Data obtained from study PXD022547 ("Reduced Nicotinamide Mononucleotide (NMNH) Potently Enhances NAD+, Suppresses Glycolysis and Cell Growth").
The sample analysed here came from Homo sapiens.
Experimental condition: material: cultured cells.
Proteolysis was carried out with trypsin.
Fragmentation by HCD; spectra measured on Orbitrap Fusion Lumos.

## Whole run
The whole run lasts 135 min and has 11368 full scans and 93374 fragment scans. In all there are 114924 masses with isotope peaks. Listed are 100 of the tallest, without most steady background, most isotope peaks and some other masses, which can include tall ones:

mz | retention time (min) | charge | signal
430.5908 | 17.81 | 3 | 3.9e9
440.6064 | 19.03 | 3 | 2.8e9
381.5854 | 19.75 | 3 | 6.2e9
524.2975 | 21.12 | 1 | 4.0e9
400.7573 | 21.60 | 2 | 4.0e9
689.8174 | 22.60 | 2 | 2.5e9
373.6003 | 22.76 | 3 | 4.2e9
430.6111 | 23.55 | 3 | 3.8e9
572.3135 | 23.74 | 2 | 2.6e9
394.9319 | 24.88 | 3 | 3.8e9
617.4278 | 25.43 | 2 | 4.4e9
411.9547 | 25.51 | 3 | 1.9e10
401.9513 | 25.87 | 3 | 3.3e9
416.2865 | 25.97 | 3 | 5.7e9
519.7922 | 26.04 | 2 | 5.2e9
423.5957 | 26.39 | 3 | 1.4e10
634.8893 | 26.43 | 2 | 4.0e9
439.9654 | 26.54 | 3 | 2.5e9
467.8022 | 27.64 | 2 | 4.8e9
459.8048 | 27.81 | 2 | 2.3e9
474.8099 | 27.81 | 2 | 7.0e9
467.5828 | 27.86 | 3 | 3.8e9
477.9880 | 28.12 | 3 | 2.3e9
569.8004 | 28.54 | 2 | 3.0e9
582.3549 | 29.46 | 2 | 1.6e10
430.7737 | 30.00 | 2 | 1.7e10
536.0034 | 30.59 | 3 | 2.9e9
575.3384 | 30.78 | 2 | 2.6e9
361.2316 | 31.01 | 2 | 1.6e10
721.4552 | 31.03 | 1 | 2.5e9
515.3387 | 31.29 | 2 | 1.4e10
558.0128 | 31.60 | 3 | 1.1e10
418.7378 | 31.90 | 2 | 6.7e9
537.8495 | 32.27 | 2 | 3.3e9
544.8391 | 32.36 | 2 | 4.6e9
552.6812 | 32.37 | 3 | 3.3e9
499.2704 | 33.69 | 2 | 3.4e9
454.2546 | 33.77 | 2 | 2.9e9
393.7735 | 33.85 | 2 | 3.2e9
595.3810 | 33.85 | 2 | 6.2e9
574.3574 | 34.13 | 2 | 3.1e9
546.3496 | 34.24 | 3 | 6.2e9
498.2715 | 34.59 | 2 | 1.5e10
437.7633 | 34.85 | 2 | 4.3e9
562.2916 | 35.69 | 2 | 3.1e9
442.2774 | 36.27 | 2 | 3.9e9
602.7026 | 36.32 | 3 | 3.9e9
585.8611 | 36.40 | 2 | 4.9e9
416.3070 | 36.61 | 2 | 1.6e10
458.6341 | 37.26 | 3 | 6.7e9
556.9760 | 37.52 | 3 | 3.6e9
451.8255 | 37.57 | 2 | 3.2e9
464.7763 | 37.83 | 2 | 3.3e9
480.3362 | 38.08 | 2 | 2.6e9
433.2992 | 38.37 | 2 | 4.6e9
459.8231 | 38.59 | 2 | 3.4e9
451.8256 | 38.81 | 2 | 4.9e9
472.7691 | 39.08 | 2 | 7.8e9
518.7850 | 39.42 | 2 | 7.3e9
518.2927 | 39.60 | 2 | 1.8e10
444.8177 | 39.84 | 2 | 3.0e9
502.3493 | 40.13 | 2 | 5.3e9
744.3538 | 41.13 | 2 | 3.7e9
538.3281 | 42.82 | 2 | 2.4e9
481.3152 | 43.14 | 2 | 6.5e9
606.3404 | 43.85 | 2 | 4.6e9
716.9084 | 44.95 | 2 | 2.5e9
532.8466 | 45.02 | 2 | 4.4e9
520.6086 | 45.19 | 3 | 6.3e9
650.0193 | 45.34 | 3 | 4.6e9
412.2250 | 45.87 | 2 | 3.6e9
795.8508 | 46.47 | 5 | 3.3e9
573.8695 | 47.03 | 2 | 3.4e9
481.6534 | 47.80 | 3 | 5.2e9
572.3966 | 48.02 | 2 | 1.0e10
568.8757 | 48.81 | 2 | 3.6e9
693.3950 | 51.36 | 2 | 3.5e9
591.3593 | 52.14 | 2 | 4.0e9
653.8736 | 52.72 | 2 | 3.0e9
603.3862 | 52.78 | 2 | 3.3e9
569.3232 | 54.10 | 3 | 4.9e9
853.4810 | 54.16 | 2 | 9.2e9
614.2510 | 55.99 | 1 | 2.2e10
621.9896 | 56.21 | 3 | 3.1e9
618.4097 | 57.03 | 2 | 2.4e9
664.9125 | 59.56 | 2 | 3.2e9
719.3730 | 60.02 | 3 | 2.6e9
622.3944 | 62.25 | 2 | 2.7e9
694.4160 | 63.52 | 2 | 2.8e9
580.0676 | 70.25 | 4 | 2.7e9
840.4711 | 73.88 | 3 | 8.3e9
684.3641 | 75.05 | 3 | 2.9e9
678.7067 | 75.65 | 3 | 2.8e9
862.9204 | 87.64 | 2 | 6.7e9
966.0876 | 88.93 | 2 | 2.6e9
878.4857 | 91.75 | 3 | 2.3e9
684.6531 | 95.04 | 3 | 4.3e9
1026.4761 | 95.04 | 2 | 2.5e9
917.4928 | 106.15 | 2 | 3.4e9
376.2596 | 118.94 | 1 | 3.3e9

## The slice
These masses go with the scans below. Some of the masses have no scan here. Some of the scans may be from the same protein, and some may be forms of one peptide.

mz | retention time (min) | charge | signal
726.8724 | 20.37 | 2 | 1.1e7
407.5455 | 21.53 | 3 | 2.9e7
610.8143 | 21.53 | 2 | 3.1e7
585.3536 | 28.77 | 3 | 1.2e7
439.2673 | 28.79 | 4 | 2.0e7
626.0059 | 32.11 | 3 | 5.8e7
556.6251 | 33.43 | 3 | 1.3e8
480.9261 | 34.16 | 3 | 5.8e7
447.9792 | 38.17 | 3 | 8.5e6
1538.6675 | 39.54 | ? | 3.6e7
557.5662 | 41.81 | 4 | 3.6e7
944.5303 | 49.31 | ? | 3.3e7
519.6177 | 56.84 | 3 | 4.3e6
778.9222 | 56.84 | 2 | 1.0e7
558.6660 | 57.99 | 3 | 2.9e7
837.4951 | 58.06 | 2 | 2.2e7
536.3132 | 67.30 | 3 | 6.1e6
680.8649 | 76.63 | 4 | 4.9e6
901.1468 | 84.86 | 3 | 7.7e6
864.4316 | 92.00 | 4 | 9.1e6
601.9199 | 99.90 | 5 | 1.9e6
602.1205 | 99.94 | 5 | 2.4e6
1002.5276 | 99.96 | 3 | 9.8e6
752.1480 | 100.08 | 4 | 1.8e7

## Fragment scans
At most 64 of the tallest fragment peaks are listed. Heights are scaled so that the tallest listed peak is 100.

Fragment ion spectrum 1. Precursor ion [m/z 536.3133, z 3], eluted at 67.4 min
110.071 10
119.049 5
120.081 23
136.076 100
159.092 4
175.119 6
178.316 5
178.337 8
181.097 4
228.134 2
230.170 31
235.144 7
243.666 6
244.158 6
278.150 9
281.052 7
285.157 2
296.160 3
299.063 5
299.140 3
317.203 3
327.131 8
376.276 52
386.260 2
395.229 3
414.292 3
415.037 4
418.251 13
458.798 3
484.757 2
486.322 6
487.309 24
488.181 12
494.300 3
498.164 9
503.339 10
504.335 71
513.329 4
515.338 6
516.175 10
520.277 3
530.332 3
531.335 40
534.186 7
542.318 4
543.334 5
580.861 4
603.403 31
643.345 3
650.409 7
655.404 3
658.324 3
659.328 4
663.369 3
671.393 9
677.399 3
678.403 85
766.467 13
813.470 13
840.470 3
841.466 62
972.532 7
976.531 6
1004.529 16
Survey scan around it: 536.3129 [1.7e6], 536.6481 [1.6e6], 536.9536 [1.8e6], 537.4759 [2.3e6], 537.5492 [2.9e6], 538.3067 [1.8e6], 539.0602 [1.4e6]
Peak annotations:
376.276 → y1
504.335 → y2
603.403 → y3
766.467 → y4
317.203 → b1
418.251 → b2
531.335 → b3
678.403 → b4
841.466 → b5
1004.529 → b6
486.322 → y2-H2O
487.309 → y2-NH3
244.158 → y2-NH3(2+)
513.329 → b3-H2O
503.339 → a3
650.409 → a4
813.470 → a5
976.531 → a6
228.134 → VQ internal
120.081 → immonium F
136.076 → immonium Y
230.170 → cleaved tag
Top hit: (tmt)-STIFYYVQK(tmt)
Estimated probability: 99%

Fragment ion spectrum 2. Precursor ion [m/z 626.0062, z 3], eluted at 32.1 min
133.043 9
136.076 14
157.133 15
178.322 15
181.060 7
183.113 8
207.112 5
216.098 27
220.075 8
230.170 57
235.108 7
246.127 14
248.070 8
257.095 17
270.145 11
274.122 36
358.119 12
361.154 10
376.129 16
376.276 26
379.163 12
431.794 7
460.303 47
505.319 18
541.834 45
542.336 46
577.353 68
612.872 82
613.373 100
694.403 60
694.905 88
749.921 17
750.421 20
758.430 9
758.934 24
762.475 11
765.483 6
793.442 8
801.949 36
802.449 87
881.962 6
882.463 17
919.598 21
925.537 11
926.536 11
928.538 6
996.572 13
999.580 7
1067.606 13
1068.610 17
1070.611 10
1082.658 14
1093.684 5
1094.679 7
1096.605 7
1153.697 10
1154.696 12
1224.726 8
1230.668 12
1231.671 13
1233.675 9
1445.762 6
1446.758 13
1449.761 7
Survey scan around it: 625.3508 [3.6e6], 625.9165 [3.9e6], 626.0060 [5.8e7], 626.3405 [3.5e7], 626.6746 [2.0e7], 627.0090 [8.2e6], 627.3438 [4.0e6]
Peak annotations: none made
Top hit: not identified

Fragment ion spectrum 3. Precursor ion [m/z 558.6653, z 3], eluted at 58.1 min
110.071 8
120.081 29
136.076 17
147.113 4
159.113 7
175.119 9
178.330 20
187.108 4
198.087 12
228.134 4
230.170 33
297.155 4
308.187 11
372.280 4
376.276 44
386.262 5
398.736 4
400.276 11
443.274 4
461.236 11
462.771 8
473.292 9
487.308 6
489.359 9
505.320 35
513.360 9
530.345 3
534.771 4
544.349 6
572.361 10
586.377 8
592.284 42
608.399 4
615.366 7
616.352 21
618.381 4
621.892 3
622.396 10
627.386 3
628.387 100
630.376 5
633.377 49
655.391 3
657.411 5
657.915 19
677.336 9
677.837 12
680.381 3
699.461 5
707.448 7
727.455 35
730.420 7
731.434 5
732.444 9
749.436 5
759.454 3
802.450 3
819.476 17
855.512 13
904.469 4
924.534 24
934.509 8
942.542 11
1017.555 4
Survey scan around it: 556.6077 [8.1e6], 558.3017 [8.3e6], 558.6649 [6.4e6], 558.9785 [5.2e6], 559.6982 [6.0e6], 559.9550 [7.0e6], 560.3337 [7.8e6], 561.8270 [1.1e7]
Peak annotations:
376.276 → y1
505.320 → y2
633.377 → y3
732.444 → y4
819.476 → y5
400.276 → b2
513.360 → b3
628.387 → b4
727.455 → b5
855.512 → b6
942.542 → b7
487.308 → y2-H2O
615.366 → y3-H2O
616.352 → y3-NH3
308.187 → y3-H2O(2+)
802.450 → y5-NH3
924.534 → b7-H2O
372.280 → a2
699.461 → a5
159.113 → SV-CO internal
187.108 → SV internal
228.134 → VQ internal
230.170 → cleaved tag
Top hit: (tmt)-GILDVQSVQEK(tmt)
Estimated probability: 99%

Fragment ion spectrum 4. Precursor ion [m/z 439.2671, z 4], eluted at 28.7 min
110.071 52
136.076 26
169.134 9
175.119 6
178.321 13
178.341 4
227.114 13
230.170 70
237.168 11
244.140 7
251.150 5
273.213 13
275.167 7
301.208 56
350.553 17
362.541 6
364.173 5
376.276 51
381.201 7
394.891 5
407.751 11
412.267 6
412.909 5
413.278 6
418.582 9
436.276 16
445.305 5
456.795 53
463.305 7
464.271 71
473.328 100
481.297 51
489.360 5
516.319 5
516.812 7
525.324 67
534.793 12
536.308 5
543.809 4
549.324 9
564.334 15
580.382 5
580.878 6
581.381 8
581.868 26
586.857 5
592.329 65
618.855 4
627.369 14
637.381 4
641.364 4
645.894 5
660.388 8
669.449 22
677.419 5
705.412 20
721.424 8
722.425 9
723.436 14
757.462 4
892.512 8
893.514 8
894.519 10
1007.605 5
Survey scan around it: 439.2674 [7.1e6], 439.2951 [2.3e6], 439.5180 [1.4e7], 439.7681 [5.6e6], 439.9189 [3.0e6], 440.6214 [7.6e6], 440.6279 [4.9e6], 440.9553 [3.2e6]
Peak annotations:
376.276 → y1
473.328 → y2
237.168 → y2(2+)
669.449 → y4
413.278 → y5(2+)
456.795 → y6(2+)
525.324 → y7(2+)
350.553 → y7(3+)
581.868 → y8(2+)
645.894 → y9(2+)
301.208 → b1
464.271 → b2
592.329 → b3
705.412 → b4
362.541 → b7(3+)
394.891 → b8(3+)
641.364 → b9(2+)
516.319 → y7-H2O(2+)
516.812 → y7-NH3(2+)
637.381 → y9-NH3(2+)
534.793 → b7-NH3(2+)
273.213 → a1
436.276 → a2
564.334 → a3
677.419 → a4
244.140 → SR internal
251.150 → LH internal
381.201 → HSR internal
110.071 → immonium H
136.076 → immonium Y
230.170 → cleaved tag
Top hit: (tmt)-AYQLHSRPVPK(tmt)
Estimated probability: 99%

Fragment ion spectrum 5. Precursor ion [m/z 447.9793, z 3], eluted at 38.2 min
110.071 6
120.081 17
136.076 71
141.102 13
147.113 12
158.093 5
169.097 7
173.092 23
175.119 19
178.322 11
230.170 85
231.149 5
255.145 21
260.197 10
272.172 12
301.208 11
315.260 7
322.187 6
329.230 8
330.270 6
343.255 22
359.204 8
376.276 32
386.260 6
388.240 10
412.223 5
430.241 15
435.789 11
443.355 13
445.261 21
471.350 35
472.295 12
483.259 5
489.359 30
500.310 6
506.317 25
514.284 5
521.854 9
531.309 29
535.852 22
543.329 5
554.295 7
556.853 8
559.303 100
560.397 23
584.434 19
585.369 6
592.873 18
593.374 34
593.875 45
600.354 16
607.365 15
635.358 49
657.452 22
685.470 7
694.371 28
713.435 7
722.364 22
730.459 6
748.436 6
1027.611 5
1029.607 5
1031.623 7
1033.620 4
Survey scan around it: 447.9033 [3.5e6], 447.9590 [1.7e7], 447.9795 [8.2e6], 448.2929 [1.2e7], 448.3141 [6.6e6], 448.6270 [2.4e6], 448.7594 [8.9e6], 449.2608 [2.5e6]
Peak annotations:
376.276 → y1
489.359 → y2
560.397 → y3
657.452 → y4
329.230 → y4(2+)
471.350 → b2
584.434 → b3
330.270 → a1
443.355 → a2
230.170 → cleaved tag
Top hit: K(tmt)ILTPALK(tmt)
Estimated probability: 90%

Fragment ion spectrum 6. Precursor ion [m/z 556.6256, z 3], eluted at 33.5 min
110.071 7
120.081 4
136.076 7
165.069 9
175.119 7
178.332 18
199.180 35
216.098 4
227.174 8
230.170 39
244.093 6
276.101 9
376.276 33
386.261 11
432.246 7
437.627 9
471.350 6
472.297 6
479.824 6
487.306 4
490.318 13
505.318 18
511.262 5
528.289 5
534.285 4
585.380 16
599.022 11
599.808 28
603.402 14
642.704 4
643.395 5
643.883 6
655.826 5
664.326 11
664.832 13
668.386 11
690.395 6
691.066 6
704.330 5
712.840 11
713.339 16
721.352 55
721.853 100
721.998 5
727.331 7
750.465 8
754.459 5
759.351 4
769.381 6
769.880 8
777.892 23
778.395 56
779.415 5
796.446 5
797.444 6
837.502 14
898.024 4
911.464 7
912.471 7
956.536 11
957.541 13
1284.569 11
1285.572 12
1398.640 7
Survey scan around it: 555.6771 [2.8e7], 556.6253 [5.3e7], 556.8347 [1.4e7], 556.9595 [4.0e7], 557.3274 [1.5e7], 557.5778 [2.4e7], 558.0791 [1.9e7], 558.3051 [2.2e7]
Peak annotations: none made
Top hit: unassigned

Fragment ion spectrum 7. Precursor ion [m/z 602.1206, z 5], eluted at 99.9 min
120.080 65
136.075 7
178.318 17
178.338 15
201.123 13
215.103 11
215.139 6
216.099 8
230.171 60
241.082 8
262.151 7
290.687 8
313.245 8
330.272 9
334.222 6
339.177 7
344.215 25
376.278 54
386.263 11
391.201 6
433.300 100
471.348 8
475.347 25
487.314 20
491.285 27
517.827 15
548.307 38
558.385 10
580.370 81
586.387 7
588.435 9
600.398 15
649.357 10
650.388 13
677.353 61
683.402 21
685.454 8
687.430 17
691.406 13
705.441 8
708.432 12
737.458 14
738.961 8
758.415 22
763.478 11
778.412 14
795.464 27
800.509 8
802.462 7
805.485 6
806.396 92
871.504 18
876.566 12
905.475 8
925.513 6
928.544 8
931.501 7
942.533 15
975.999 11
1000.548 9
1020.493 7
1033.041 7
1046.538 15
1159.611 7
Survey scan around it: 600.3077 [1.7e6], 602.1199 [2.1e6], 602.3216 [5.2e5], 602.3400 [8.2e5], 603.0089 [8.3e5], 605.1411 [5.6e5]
Peak annotations:
376.278 → y1
433.300 → y2
580.370 → y3
290.687 → y3(2+)
708.432 → y4
795.464 → y5
942.533 → y6
344.215 → b1
491.285 → b2
548.307 → b3
677.353 → b4
806.396 → b5
905.475 → b6
1020.493 → b7
975.999 → b13(2+)
691.406 → y4-NH3
925.513 → y6-NH3
649.357 → a4
201.123 → SL internal
215.103 → VD internal
216.099 → SQ internal
487.314 → K(tmt)E internal
558.385 → SLK(tmt) internal
600.398 → LK(tmt)E internal
687.430 → ESLK(tmt) internal
120.080 → immonium F
230.171 → cleaved tag
Top hit: (tmt)-NFGEEVDDESLK(tmt)ELFSQFGK(tmt) with an M+1 precursor
Estimated probability: 99%

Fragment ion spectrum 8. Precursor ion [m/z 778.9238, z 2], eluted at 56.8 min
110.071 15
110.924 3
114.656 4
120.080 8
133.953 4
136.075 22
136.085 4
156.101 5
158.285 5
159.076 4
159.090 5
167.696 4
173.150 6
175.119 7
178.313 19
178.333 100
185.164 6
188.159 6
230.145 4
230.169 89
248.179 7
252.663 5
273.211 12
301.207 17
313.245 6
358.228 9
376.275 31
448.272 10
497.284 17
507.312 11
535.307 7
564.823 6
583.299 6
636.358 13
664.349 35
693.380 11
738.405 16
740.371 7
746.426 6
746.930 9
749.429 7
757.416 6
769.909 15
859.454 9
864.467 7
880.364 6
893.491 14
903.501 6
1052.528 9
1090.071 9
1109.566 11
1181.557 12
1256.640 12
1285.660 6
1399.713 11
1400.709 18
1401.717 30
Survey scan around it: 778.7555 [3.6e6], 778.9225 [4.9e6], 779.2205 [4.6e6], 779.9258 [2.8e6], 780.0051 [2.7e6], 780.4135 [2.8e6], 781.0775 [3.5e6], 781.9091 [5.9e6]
Peak annotations:
376.275 → y1
636.358 → y3
693.380 → y4
893.491 → y6
1109.566 → y8
1256.640 → y9
301.207 → b1
448.272 → b2
535.307 → b3
664.349 → b4
864.467 → b6
1052.528 → b8
273.211 → a1
507.312 → a3
120.080 → immonium F
230.169 → cleaved tag
Top hit: (tmt)-AFSEISGMEK(tmt)
Estimated probability: 99%

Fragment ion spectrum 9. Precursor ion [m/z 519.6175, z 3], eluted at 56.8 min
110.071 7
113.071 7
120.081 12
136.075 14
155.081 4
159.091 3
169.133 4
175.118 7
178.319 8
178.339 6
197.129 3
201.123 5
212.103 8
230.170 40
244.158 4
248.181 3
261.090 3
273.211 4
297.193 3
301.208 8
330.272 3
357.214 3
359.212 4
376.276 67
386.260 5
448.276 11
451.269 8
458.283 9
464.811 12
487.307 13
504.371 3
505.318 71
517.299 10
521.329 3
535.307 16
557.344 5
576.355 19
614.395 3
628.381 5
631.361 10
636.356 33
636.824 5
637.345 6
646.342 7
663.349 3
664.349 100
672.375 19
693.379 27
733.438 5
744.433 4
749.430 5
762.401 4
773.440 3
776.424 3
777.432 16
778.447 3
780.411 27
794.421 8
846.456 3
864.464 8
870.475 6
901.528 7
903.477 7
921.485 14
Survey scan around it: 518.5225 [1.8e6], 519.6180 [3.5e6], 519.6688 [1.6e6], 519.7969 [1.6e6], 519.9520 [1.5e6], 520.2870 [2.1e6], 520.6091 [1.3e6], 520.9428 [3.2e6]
Same neutral mass as scan 8, in a different charge state and at about the same time. Recurring here: scan 8's b1, b2, b3, b4, b6, y1, y3 and y4.
Peak annotations:
376.276 → y1
505.318 → y2
636.356 → y3
693.379 → y4
780.411 → y5
301.208 → b1
448.276 → b2
535.307 → b3
664.349 → b4
777.432 → b5
864.464 → b6
921.485 → b7
487.307 → y2-H2O
244.158 → y2-H2O(2+)
762.401 → y5-H2O
517.299 → b3-H2O
646.342 → b4-H2O
846.456 → b6-H2O
903.477 → b7-H2O
273.211 → a1
201.123 → IS internal
261.090 → ME internal
120.081 → immonium F
230.170 → cleaved tag
Top hit: (tmt)-AFSEISGMEK(tmt)
Estimated probability: 99%

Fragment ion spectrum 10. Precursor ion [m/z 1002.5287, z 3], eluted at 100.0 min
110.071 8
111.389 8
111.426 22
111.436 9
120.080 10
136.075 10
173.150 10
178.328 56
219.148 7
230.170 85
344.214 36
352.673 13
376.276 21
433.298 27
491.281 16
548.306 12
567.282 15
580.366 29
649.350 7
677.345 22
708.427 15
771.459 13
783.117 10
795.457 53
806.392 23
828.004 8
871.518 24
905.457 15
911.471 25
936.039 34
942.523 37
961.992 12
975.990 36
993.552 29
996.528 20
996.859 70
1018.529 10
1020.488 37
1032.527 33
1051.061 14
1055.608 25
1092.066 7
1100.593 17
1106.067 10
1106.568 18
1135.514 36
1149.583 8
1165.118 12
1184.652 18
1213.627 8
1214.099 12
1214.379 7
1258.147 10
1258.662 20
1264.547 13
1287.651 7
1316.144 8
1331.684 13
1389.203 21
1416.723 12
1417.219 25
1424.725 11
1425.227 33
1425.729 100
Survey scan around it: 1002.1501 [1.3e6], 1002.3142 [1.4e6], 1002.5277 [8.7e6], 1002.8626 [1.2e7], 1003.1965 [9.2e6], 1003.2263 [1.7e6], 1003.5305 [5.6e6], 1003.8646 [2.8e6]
Peak annotations:
376.276 → y1
433.298 → y2
580.366 → y3
708.427 → y4
795.457 → y5
942.523 → y6
1055.608 → y7
1184.652 → y8
771.459 → y9(2+)
828.004 → y10(2+)
871.518 → y11(2+)
936.039 → y12(2+)
993.552 → y13(2+)
1051.061 → y14(2+)
1100.593 → y15(2+)
1165.118 → y16(2+)
1258.147 → y18(2+)
1331.684 → y19(2+)
344.214 → b1
491.281 → b2
548.306 → b3
677.345 → b4
806.392 → b5
905.457 → b6
1020.488 → b7
1135.514 → b8
1264.547 → b9
911.471 → b12(2+)
975.990 → b13(2+)
1032.527 → b14(2+)
1106.067 → b15(2+)
1149.583 → b16(2+)
649.350 → a4
996.528 → precursor-H2O(3+)
996.859 → precursor-NH3(3+)
120.080 → immonium F
230.170 → cleaved tag
1106.568 → b15(2+)+i
Top hit: (tmt)-NFGEEVDDESLK(tmt)ELFSQFGK(tmt)
Estimated probability: 99%

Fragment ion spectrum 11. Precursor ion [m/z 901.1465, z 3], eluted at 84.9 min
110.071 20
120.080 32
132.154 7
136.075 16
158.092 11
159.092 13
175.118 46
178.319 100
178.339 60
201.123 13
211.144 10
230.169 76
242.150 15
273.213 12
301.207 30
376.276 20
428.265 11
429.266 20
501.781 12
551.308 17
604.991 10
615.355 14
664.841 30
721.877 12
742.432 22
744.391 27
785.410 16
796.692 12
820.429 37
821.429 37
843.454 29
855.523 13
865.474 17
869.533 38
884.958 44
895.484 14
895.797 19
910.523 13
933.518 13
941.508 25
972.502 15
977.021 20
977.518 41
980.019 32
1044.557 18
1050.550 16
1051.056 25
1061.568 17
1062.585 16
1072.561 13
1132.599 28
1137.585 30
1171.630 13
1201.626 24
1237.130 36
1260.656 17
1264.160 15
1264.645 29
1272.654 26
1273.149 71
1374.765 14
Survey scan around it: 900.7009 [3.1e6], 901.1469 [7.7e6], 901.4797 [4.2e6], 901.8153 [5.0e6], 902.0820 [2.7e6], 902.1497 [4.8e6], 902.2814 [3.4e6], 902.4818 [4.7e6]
Peak annotations:
175.118 → y1
820.429 → y7
933.518 → y8
1061.568 → y9
1132.599 → y10
1260.656 → y11
865.474 → y15(2+)
301.207 → b1
429.266 → b2
615.355 → b3
744.391 → b4
843.454 → b5
972.502 → b6
664.841 → b9(2+)
785.410 → b11(2+)
884.958 → b13(2+)
941.508 → b14(2+)
977.021 → b15(2+)
1050.550 → b16(2+)
1264.160 → b20(2+)
158.092 → y1-NH3
1044.557 → y9-NH3
273.213 → a1
895.484 → precursor-NH3(3+)
120.080 → immonium F
159.092 → immonium W
230.169 → cleaved tag
821.429 → y7+i
977.518 → b15(2+)+i
1051.056 → b16(2+)+i
Top hit: (tmt)-AQWEVERAELQAQIAFLQGER
Estimated probability: 99%

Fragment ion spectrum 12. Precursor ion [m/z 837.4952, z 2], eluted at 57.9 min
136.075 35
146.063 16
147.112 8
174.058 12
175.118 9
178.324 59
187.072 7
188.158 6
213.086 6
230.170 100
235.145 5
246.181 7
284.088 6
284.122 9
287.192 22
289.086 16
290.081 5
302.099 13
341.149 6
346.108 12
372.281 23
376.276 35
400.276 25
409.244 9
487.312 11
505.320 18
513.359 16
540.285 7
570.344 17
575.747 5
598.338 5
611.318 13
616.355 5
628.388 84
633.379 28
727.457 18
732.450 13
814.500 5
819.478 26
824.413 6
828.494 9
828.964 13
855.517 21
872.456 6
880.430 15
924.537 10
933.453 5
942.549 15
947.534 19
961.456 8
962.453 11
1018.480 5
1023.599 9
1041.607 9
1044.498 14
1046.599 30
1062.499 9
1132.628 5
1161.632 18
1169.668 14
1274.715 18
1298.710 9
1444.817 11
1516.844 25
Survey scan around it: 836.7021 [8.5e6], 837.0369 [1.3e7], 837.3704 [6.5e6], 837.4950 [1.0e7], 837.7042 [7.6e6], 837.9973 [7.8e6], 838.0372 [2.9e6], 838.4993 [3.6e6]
Same neutral mass as scan 3, at another charge and at about the same time. Shared peaks include that scan's b5, b6, b7, y1, y2, y3, y4 and y5.
Peak annotations:
376.276 → y1
505.320 → y2
633.379 → y3
732.450 → y4
819.478 → y5
947.534 → y6
1046.599 → y7
1161.632 → y8
1274.715 → y9
287.192 → b1
400.276 → b2
513.359 → b3
628.388 → b4
727.457 → b5
855.517 → b6
942.549 → b7
1041.607 → b8
1169.668 → b9
1298.710 → b10
487.312 → y2-H2O
616.355 → y3-NH3
924.537 → b7-H2O
1023.599 → b8-H2O
372.281 → a2
828.494 → precursor-H2O(2+)
230.170 → cleaved tag
Top hit: (tmt)-GILDVQSVQEK(tmt)
Estimated probability: 99%

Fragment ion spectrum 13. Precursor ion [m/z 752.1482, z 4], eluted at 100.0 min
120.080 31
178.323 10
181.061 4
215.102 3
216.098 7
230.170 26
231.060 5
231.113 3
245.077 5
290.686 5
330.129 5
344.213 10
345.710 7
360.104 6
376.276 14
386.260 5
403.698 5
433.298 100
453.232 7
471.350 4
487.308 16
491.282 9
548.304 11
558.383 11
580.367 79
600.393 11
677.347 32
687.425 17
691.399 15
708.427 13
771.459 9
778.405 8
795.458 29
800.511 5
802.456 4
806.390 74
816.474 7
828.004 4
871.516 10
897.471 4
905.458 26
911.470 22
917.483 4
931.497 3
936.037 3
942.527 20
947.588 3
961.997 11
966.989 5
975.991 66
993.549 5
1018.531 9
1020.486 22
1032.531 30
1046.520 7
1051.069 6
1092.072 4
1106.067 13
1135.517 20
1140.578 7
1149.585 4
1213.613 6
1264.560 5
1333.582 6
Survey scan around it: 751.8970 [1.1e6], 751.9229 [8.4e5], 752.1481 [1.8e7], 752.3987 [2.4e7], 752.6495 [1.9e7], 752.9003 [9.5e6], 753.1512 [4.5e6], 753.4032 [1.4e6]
The same neutral mass as scan 10, in a different charge state and at about the same time. Shared peaks include scan 10's y5, y6, y9(2+), y10(2+), y11(2+), y12(2+), y13(2+) and y14(2+).
Peak annotations:
376.276 → y1
433.298 → y2
580.367 → y3
290.686 → y3(2+)
708.427 → y4
795.458 → y5
942.527 → y6
771.459 → y9(2+)
828.004 → y10(2+)
871.516 → y11(2+)
936.037 → y12(2+)
993.549 → y13(2+)
1051.069 → y14(2+)
344.213 → b1
491.282 → b2
548.304 → b3
677.347 → b4
806.390 → b5
905.458 → b6
1020.486 → b7
1135.517 → b8
1264.560 → b9
911.470 → b12(2+)
975.991 → b13(2+)
1032.531 → b14(2+)
1106.067 → b15(2+)
1149.585 → b16(2+)
1213.613 → b17(2+)
691.399 → y4-NH3
1333.582 → b10-H2O
966.989 → b13-H2O(2+)
1140.578 → b16-H2O(2+)
215.102 → VD internal
216.098 → SQ internal
231.060 → DD internal
245.077 → DE internal
330.129 → VDD internal
360.104 → DDE internal
471.350 → LK(tmt) internal
487.308 → K(tmt)E internal
558.383 → SLK(tmt) internal
600.393 → LK(tmt)E internal
687.425 → ESLK(tmt) internal
120.080 → immonium F
230.170 → cleaved tag
Top hit: (tmt)-NFGEEVDDESLK(tmt)ELFSQFGK(tmt)
Estimated probability: 99%

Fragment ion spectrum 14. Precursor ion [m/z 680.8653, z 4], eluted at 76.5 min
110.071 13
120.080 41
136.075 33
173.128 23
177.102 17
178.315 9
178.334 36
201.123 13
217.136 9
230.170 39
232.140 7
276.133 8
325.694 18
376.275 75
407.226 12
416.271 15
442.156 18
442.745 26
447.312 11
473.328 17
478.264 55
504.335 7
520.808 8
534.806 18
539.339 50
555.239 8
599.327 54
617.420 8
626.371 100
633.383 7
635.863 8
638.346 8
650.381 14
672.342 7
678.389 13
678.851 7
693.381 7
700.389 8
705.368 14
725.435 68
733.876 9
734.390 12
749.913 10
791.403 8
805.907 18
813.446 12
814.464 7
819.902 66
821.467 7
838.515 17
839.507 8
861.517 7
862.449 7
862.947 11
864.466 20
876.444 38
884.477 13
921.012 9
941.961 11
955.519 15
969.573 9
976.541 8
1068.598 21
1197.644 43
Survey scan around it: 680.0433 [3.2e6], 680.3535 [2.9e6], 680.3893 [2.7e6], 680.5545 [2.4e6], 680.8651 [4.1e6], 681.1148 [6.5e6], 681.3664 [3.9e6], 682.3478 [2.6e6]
Peak annotations:
376.275 → y1
539.339 → y2
626.371 → y3
725.435 → y4
838.515 → y5
416.271 → b2
650.381 → b4
325.694 → b4(2+)
813.446 → b5
407.226 → b5(2+)
884.477 → b6
442.745 → b6(2+)
955.519 → b7
478.264 → b7(2+)
1068.598 → b8
534.806 → b8(2+)
1197.644 → b9
599.327 → b9(2+)
705.368 → b11(2+)
733.876 → b12(2+)
819.902 → b14(2+)
876.444 → b15(2+)
941.961 → b16(2+)
442.156 → PDGN(deam)G internal
555.239 → PDGN(deam)GL internal
110.071 → immonium H
136.075 → immonium Y
230.170 → cleaved tag
Top hit: (tmt)-SVPHYAAIEPDGN(deam)GLMIVSYK(tmt)
Estimated probability: 95%

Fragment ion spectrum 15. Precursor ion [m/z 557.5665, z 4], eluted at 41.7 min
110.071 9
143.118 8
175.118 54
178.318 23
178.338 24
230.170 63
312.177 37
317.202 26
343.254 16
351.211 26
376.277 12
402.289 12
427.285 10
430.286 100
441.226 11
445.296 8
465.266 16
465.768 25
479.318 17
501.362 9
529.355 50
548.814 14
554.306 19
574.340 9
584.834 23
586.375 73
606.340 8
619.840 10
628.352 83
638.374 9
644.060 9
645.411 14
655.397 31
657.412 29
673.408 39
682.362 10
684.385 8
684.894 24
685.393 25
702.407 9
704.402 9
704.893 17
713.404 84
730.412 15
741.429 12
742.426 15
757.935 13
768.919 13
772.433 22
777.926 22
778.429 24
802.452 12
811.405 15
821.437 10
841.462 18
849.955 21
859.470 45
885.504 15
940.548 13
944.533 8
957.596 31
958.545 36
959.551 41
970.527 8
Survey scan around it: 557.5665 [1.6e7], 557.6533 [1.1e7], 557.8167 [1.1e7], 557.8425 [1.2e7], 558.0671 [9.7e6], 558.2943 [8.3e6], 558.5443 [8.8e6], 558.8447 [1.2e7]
Peak annotations:
175.118 → y1
312.177 → y2
554.306 → y4
682.362 → y5
811.405 → y6
584.834 → y7(2+)
628.352 → y8(2+)
684.894 → y9(2+)
713.404 → y10(2+)
777.926 → y11(2+)
821.437 → y12(2+)
849.955 → y13(2+)
317.202 → b1
430.286 → b2
529.355 → b3
586.375 → b4
673.408 → b5
802.452 → b6
859.470 → b7
958.545 → b14(2+)
619.840 → y8-NH3(2+)
704.402 → y10-H2O(2+)
704.893 → y10-NH3(2+)
768.919 → y11-H2O(2+)
655.397 → b5-H2O
841.462 → b7-H2O
885.504 → b13-NH3(2+)
402.289 → a2
501.362 → a3
645.411 → a5
427.285 → SK(tmt)-H2O internal
445.296 → SK(tmt) internal
574.340 → SK(tmt)E internal
110.071 → immonium H
230.170 → cleaved tag
685.393 → y9(2+)+i
778.429 → y11(2+)+i
Top hit: (tmt)-SLVGSEGLSK(tmt)EQLEHR
Estimated probability: 99%

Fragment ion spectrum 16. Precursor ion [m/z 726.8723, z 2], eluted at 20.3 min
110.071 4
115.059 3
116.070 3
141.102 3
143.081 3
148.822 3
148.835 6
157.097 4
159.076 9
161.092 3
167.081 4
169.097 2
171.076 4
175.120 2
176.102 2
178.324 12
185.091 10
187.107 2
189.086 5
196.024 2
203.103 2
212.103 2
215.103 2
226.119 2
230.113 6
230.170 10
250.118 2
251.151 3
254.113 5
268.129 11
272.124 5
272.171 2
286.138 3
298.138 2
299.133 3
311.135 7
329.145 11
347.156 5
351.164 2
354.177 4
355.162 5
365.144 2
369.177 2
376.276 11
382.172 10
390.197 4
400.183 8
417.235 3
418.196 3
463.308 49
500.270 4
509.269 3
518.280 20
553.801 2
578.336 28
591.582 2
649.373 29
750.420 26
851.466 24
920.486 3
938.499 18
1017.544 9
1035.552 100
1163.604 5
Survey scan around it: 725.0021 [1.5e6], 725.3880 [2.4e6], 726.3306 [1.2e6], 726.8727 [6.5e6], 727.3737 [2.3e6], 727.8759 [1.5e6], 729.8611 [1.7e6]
Peak annotations:
376.276 → y1
463.308 → y2
578.336 → y3
649.373 → y4
750.420 → y5
851.466 → y6
938.499 → y7
1035.552 → y8
518.280 → y8(2+)
553.801 → y9(2+)
1163.604 → y10
189.086 → b2
347.156 → b4
418.196 → b5
417.235 → y6-H2O(2+)
920.486 → y7-H2O
1017.544 → y8-H2O
509.269 → y8-H2O(2+)
171.076 → b2-H2O
272.124 → b3-H2O
329.145 → b4-H2O
400.183 → b5-H2O
161.092 → a2
390.197 → a5
141.102 → AP-CO internal
157.097 → PS-CO internal
159.076 → TG internal
167.081 → PS-H2O internal
169.097 → AP internal
185.091 → PS internal
203.103 → TT internal
212.103 → TGA-H2O internal
226.119 → GAP internal
230.113 → TGA internal
268.129 → PST-H2O internal
286.138 → PST internal
230.170 → cleaved tag
Top hit: STTGAPSTTADSK(tmt)
Estimated probability: 99%

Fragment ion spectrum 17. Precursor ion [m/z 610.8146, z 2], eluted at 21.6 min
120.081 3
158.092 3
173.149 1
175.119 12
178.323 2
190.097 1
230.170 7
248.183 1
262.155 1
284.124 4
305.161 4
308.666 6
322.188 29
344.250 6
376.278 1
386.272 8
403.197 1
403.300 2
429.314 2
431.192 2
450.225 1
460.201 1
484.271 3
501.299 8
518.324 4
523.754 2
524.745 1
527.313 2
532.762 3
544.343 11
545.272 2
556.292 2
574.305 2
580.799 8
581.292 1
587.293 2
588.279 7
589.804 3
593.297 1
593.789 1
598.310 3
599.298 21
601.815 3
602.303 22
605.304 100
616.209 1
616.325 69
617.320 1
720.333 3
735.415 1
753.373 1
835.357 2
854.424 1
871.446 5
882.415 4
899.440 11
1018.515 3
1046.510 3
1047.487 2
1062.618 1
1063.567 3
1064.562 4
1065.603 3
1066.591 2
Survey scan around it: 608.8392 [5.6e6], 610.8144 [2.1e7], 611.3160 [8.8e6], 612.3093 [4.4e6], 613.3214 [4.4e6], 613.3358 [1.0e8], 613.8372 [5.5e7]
Peak annotations:
175.119 → y1
322.188 → y2
605.304 → y5
720.333 → y6
835.357 → y7
386.272 → b1
501.299 → b2
616.325 → b3
899.440 → b6
450.225 → b6(2+)
1046.510 → b7
523.754 → b7(2+)
158.092 → y1-NH3
305.161 → y2-NH3
587.293 → y5-H2O
588.279 → y5-NH3
484.271 → b2-NH3
598.310 → b3-H2O
599.298 → b3-NH3
753.373 → b5-NH3
882.415 → b6-NH3
871.446 → a6
1018.515 → a7
601.815 → precursor-H2O(2+)
602.303 → precursor-NH3(2+)
284.124 → PGE internal
431.192 → PGEF internal
120.081 → immonium F
230.170 → cleaved tag
Top hit: (tmt)-RDDPGEFR
Estimated probability: 99%

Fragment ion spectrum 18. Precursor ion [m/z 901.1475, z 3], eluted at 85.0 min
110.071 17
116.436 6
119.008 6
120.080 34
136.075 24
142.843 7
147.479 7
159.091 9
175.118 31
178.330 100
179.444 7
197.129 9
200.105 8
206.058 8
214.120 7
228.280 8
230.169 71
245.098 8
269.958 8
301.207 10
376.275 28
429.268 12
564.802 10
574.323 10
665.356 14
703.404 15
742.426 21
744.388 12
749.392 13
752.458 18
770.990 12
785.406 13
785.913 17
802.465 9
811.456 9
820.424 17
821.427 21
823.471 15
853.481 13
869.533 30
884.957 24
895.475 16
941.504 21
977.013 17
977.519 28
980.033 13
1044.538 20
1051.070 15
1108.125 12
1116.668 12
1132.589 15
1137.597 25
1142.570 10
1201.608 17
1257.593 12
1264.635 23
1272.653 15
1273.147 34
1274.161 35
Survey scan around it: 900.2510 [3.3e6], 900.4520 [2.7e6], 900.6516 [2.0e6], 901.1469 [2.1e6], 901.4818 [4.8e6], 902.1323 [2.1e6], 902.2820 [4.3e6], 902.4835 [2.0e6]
Same precursor as scan 11 and at about the same time. The peaks in common include that scan's b4, b11(2+), b13(2+), b14(2+), b15(2+), y1, y7 and y10.
Peak annotations:
175.118 → y1
749.392 → y6
820.424 → y7
1132.589 → y10
301.207 → b1
429.268 → b2
744.388 → b4
564.802 → b7(2+)
785.406 → b11(2+)
884.957 → b13(2+)
941.504 → b14(2+)
977.013 → b15(2+)
1044.538 → y9-NH3
895.475 → precursor-NH3(3+)
120.080 → immonium F
159.091 → immonium W
230.169 → cleaved tag
785.913 → b11(2+)+i
977.519 → b15(2+)+i
Top hit: (tmt)-AQWEVERAELQAQIAFLQGER
Estimated probability: 90%

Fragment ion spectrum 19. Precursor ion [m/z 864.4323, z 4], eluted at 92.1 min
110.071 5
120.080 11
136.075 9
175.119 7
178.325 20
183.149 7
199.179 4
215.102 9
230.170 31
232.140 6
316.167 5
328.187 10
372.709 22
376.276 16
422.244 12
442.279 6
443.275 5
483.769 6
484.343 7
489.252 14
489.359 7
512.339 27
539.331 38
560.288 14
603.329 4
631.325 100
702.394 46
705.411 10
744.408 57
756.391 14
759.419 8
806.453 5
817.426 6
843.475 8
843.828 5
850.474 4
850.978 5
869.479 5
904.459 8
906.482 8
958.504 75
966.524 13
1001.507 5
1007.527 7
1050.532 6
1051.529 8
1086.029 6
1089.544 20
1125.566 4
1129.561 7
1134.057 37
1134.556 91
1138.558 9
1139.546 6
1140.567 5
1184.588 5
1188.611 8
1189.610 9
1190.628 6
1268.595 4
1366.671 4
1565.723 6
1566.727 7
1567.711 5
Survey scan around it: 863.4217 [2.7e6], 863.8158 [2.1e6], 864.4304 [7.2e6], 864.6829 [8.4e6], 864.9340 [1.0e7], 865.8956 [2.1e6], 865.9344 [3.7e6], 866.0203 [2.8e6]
Peak annotations: none made
Top hit: not identified

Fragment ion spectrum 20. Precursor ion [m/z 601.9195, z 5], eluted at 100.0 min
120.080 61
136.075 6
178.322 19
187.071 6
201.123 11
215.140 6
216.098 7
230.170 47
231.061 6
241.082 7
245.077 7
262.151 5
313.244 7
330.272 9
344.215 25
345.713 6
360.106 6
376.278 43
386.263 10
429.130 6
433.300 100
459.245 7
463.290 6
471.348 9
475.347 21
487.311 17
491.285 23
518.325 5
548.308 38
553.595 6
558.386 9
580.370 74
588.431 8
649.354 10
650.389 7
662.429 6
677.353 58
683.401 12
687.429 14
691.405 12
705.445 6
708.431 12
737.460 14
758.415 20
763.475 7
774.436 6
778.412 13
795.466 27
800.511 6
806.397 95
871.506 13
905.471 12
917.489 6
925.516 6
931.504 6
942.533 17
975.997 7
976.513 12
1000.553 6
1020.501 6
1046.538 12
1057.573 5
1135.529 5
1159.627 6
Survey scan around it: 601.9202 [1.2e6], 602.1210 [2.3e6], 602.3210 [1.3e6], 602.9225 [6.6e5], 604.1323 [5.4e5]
The same neutral mass as scan 13, in a different charge state and at about the same time. The peaks in common include that scan's b8, b13(2+), y1, y2, y3, y4, y5 and y6.
Peak annotations:
376.278 → y1
433.300 → y2
580.370 → y3
708.431 → y4
795.466 → y5
942.533 → y6
344.215 → b1
491.285 → b2
548.308 → b3
677.353 → b4
806.397 → b5
905.471 → b6
1020.501 → b7
1135.529 → b8
975.997 → b13(2+)
691.405 → y4-NH3
925.516 → y6-NH3
463.290 → a2
649.354 → a4
201.123 → SL internal
216.098 → SQ internal
231.061 → DD internal
245.077 → DE internal
360.106 → DDE internal
487.311 → K(tmt)E internal
558.386 → SLK(tmt) internal
687.429 → ESLK(tmt) internal
120.080 → immonium F
230.170 → cleaved tag
Top hit: (tmt)-NFGEEVDDESLK(tmt)ELFSQFGK(tmt)
Estimated probability: 99%

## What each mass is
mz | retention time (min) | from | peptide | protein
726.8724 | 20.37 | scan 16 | STTGAPSTTADSK(tmt) | HECTD1
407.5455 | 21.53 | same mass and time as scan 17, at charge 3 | (tmt)-RDDPGEFR | HECTD1
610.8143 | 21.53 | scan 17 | (tmt)-RDDPGEFR | HECTD1
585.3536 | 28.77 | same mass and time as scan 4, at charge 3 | (tmt)-AYQLHSRPVPK(tmt) | KIF15
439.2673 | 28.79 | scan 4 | (tmt)-AYQLHSRPVPK(tmt) | KIF15
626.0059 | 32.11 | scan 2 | unknown | -
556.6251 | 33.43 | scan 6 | unknown | -
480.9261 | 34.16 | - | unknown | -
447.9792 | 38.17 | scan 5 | K(tmt)ILTPALK(tmt) | EEFSEC
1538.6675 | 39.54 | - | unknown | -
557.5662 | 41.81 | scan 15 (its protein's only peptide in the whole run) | (tmt)-SLVGSEGLSK(tmt)EQLEHR | BCL9L (rests on one peptide)
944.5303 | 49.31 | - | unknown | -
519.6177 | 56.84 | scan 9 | (tmt)-AFSEISGMEK(tmt) | KIF15
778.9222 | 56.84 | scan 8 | (tmt)-AFSEISGMEK(tmt) | KIF15
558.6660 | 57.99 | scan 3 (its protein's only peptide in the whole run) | (tmt)-GILDVQSVQEK(tmt) | SVIP (rests on one peptide)
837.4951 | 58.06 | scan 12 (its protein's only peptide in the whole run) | (tmt)-GILDVQSVQEK(tmt) | SVIP (rests on one peptide)
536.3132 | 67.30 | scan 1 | (tmt)-STIFYYVQK(tmt) | HECTD1
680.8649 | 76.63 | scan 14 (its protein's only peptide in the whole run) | (tmt)-SVPHYAAIEPDGN(deam)GLMIVSYK(tmt) | NUDCD1 (rests on one peptide)
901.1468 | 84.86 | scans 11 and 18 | (tmt)-AQWEVERAELQAQIAFLQGER | STRN
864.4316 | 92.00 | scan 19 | unknown | -
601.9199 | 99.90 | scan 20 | (tmt)-NFGEEVDDESLK(tmt)ELFSQFGK(tmt) | PABPC4
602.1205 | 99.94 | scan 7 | (tmt)-NFGEEVDDESLK(tmt)ELFSQFGK(tmt) with an M+1 precursor | PABPC4
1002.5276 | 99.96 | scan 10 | (tmt)-NFGEEVDDESLK(tmt)ELFSQFGK(tmt) | PABPC4
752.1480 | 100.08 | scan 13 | (tmt)-NFGEEVDDESLK(tmt)ELFSQFGK(tmt) | PABPC4

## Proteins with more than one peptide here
- Scans 1, 16 and 17: 3 peptides of E3 ubiquitin-protein ligase HECTD1 (HECTD1, Q9ULT8). These scans cover residues 259-271, 1841-1849 and 2117-2124 of its 2610 residues.
- Scans 4, 8 and 9: 2 peptides of Kinesin-like protein KIF15 (KIF15, Q9NS87). These scans cover residues 550-559 and 665-675 of its 1388 residues.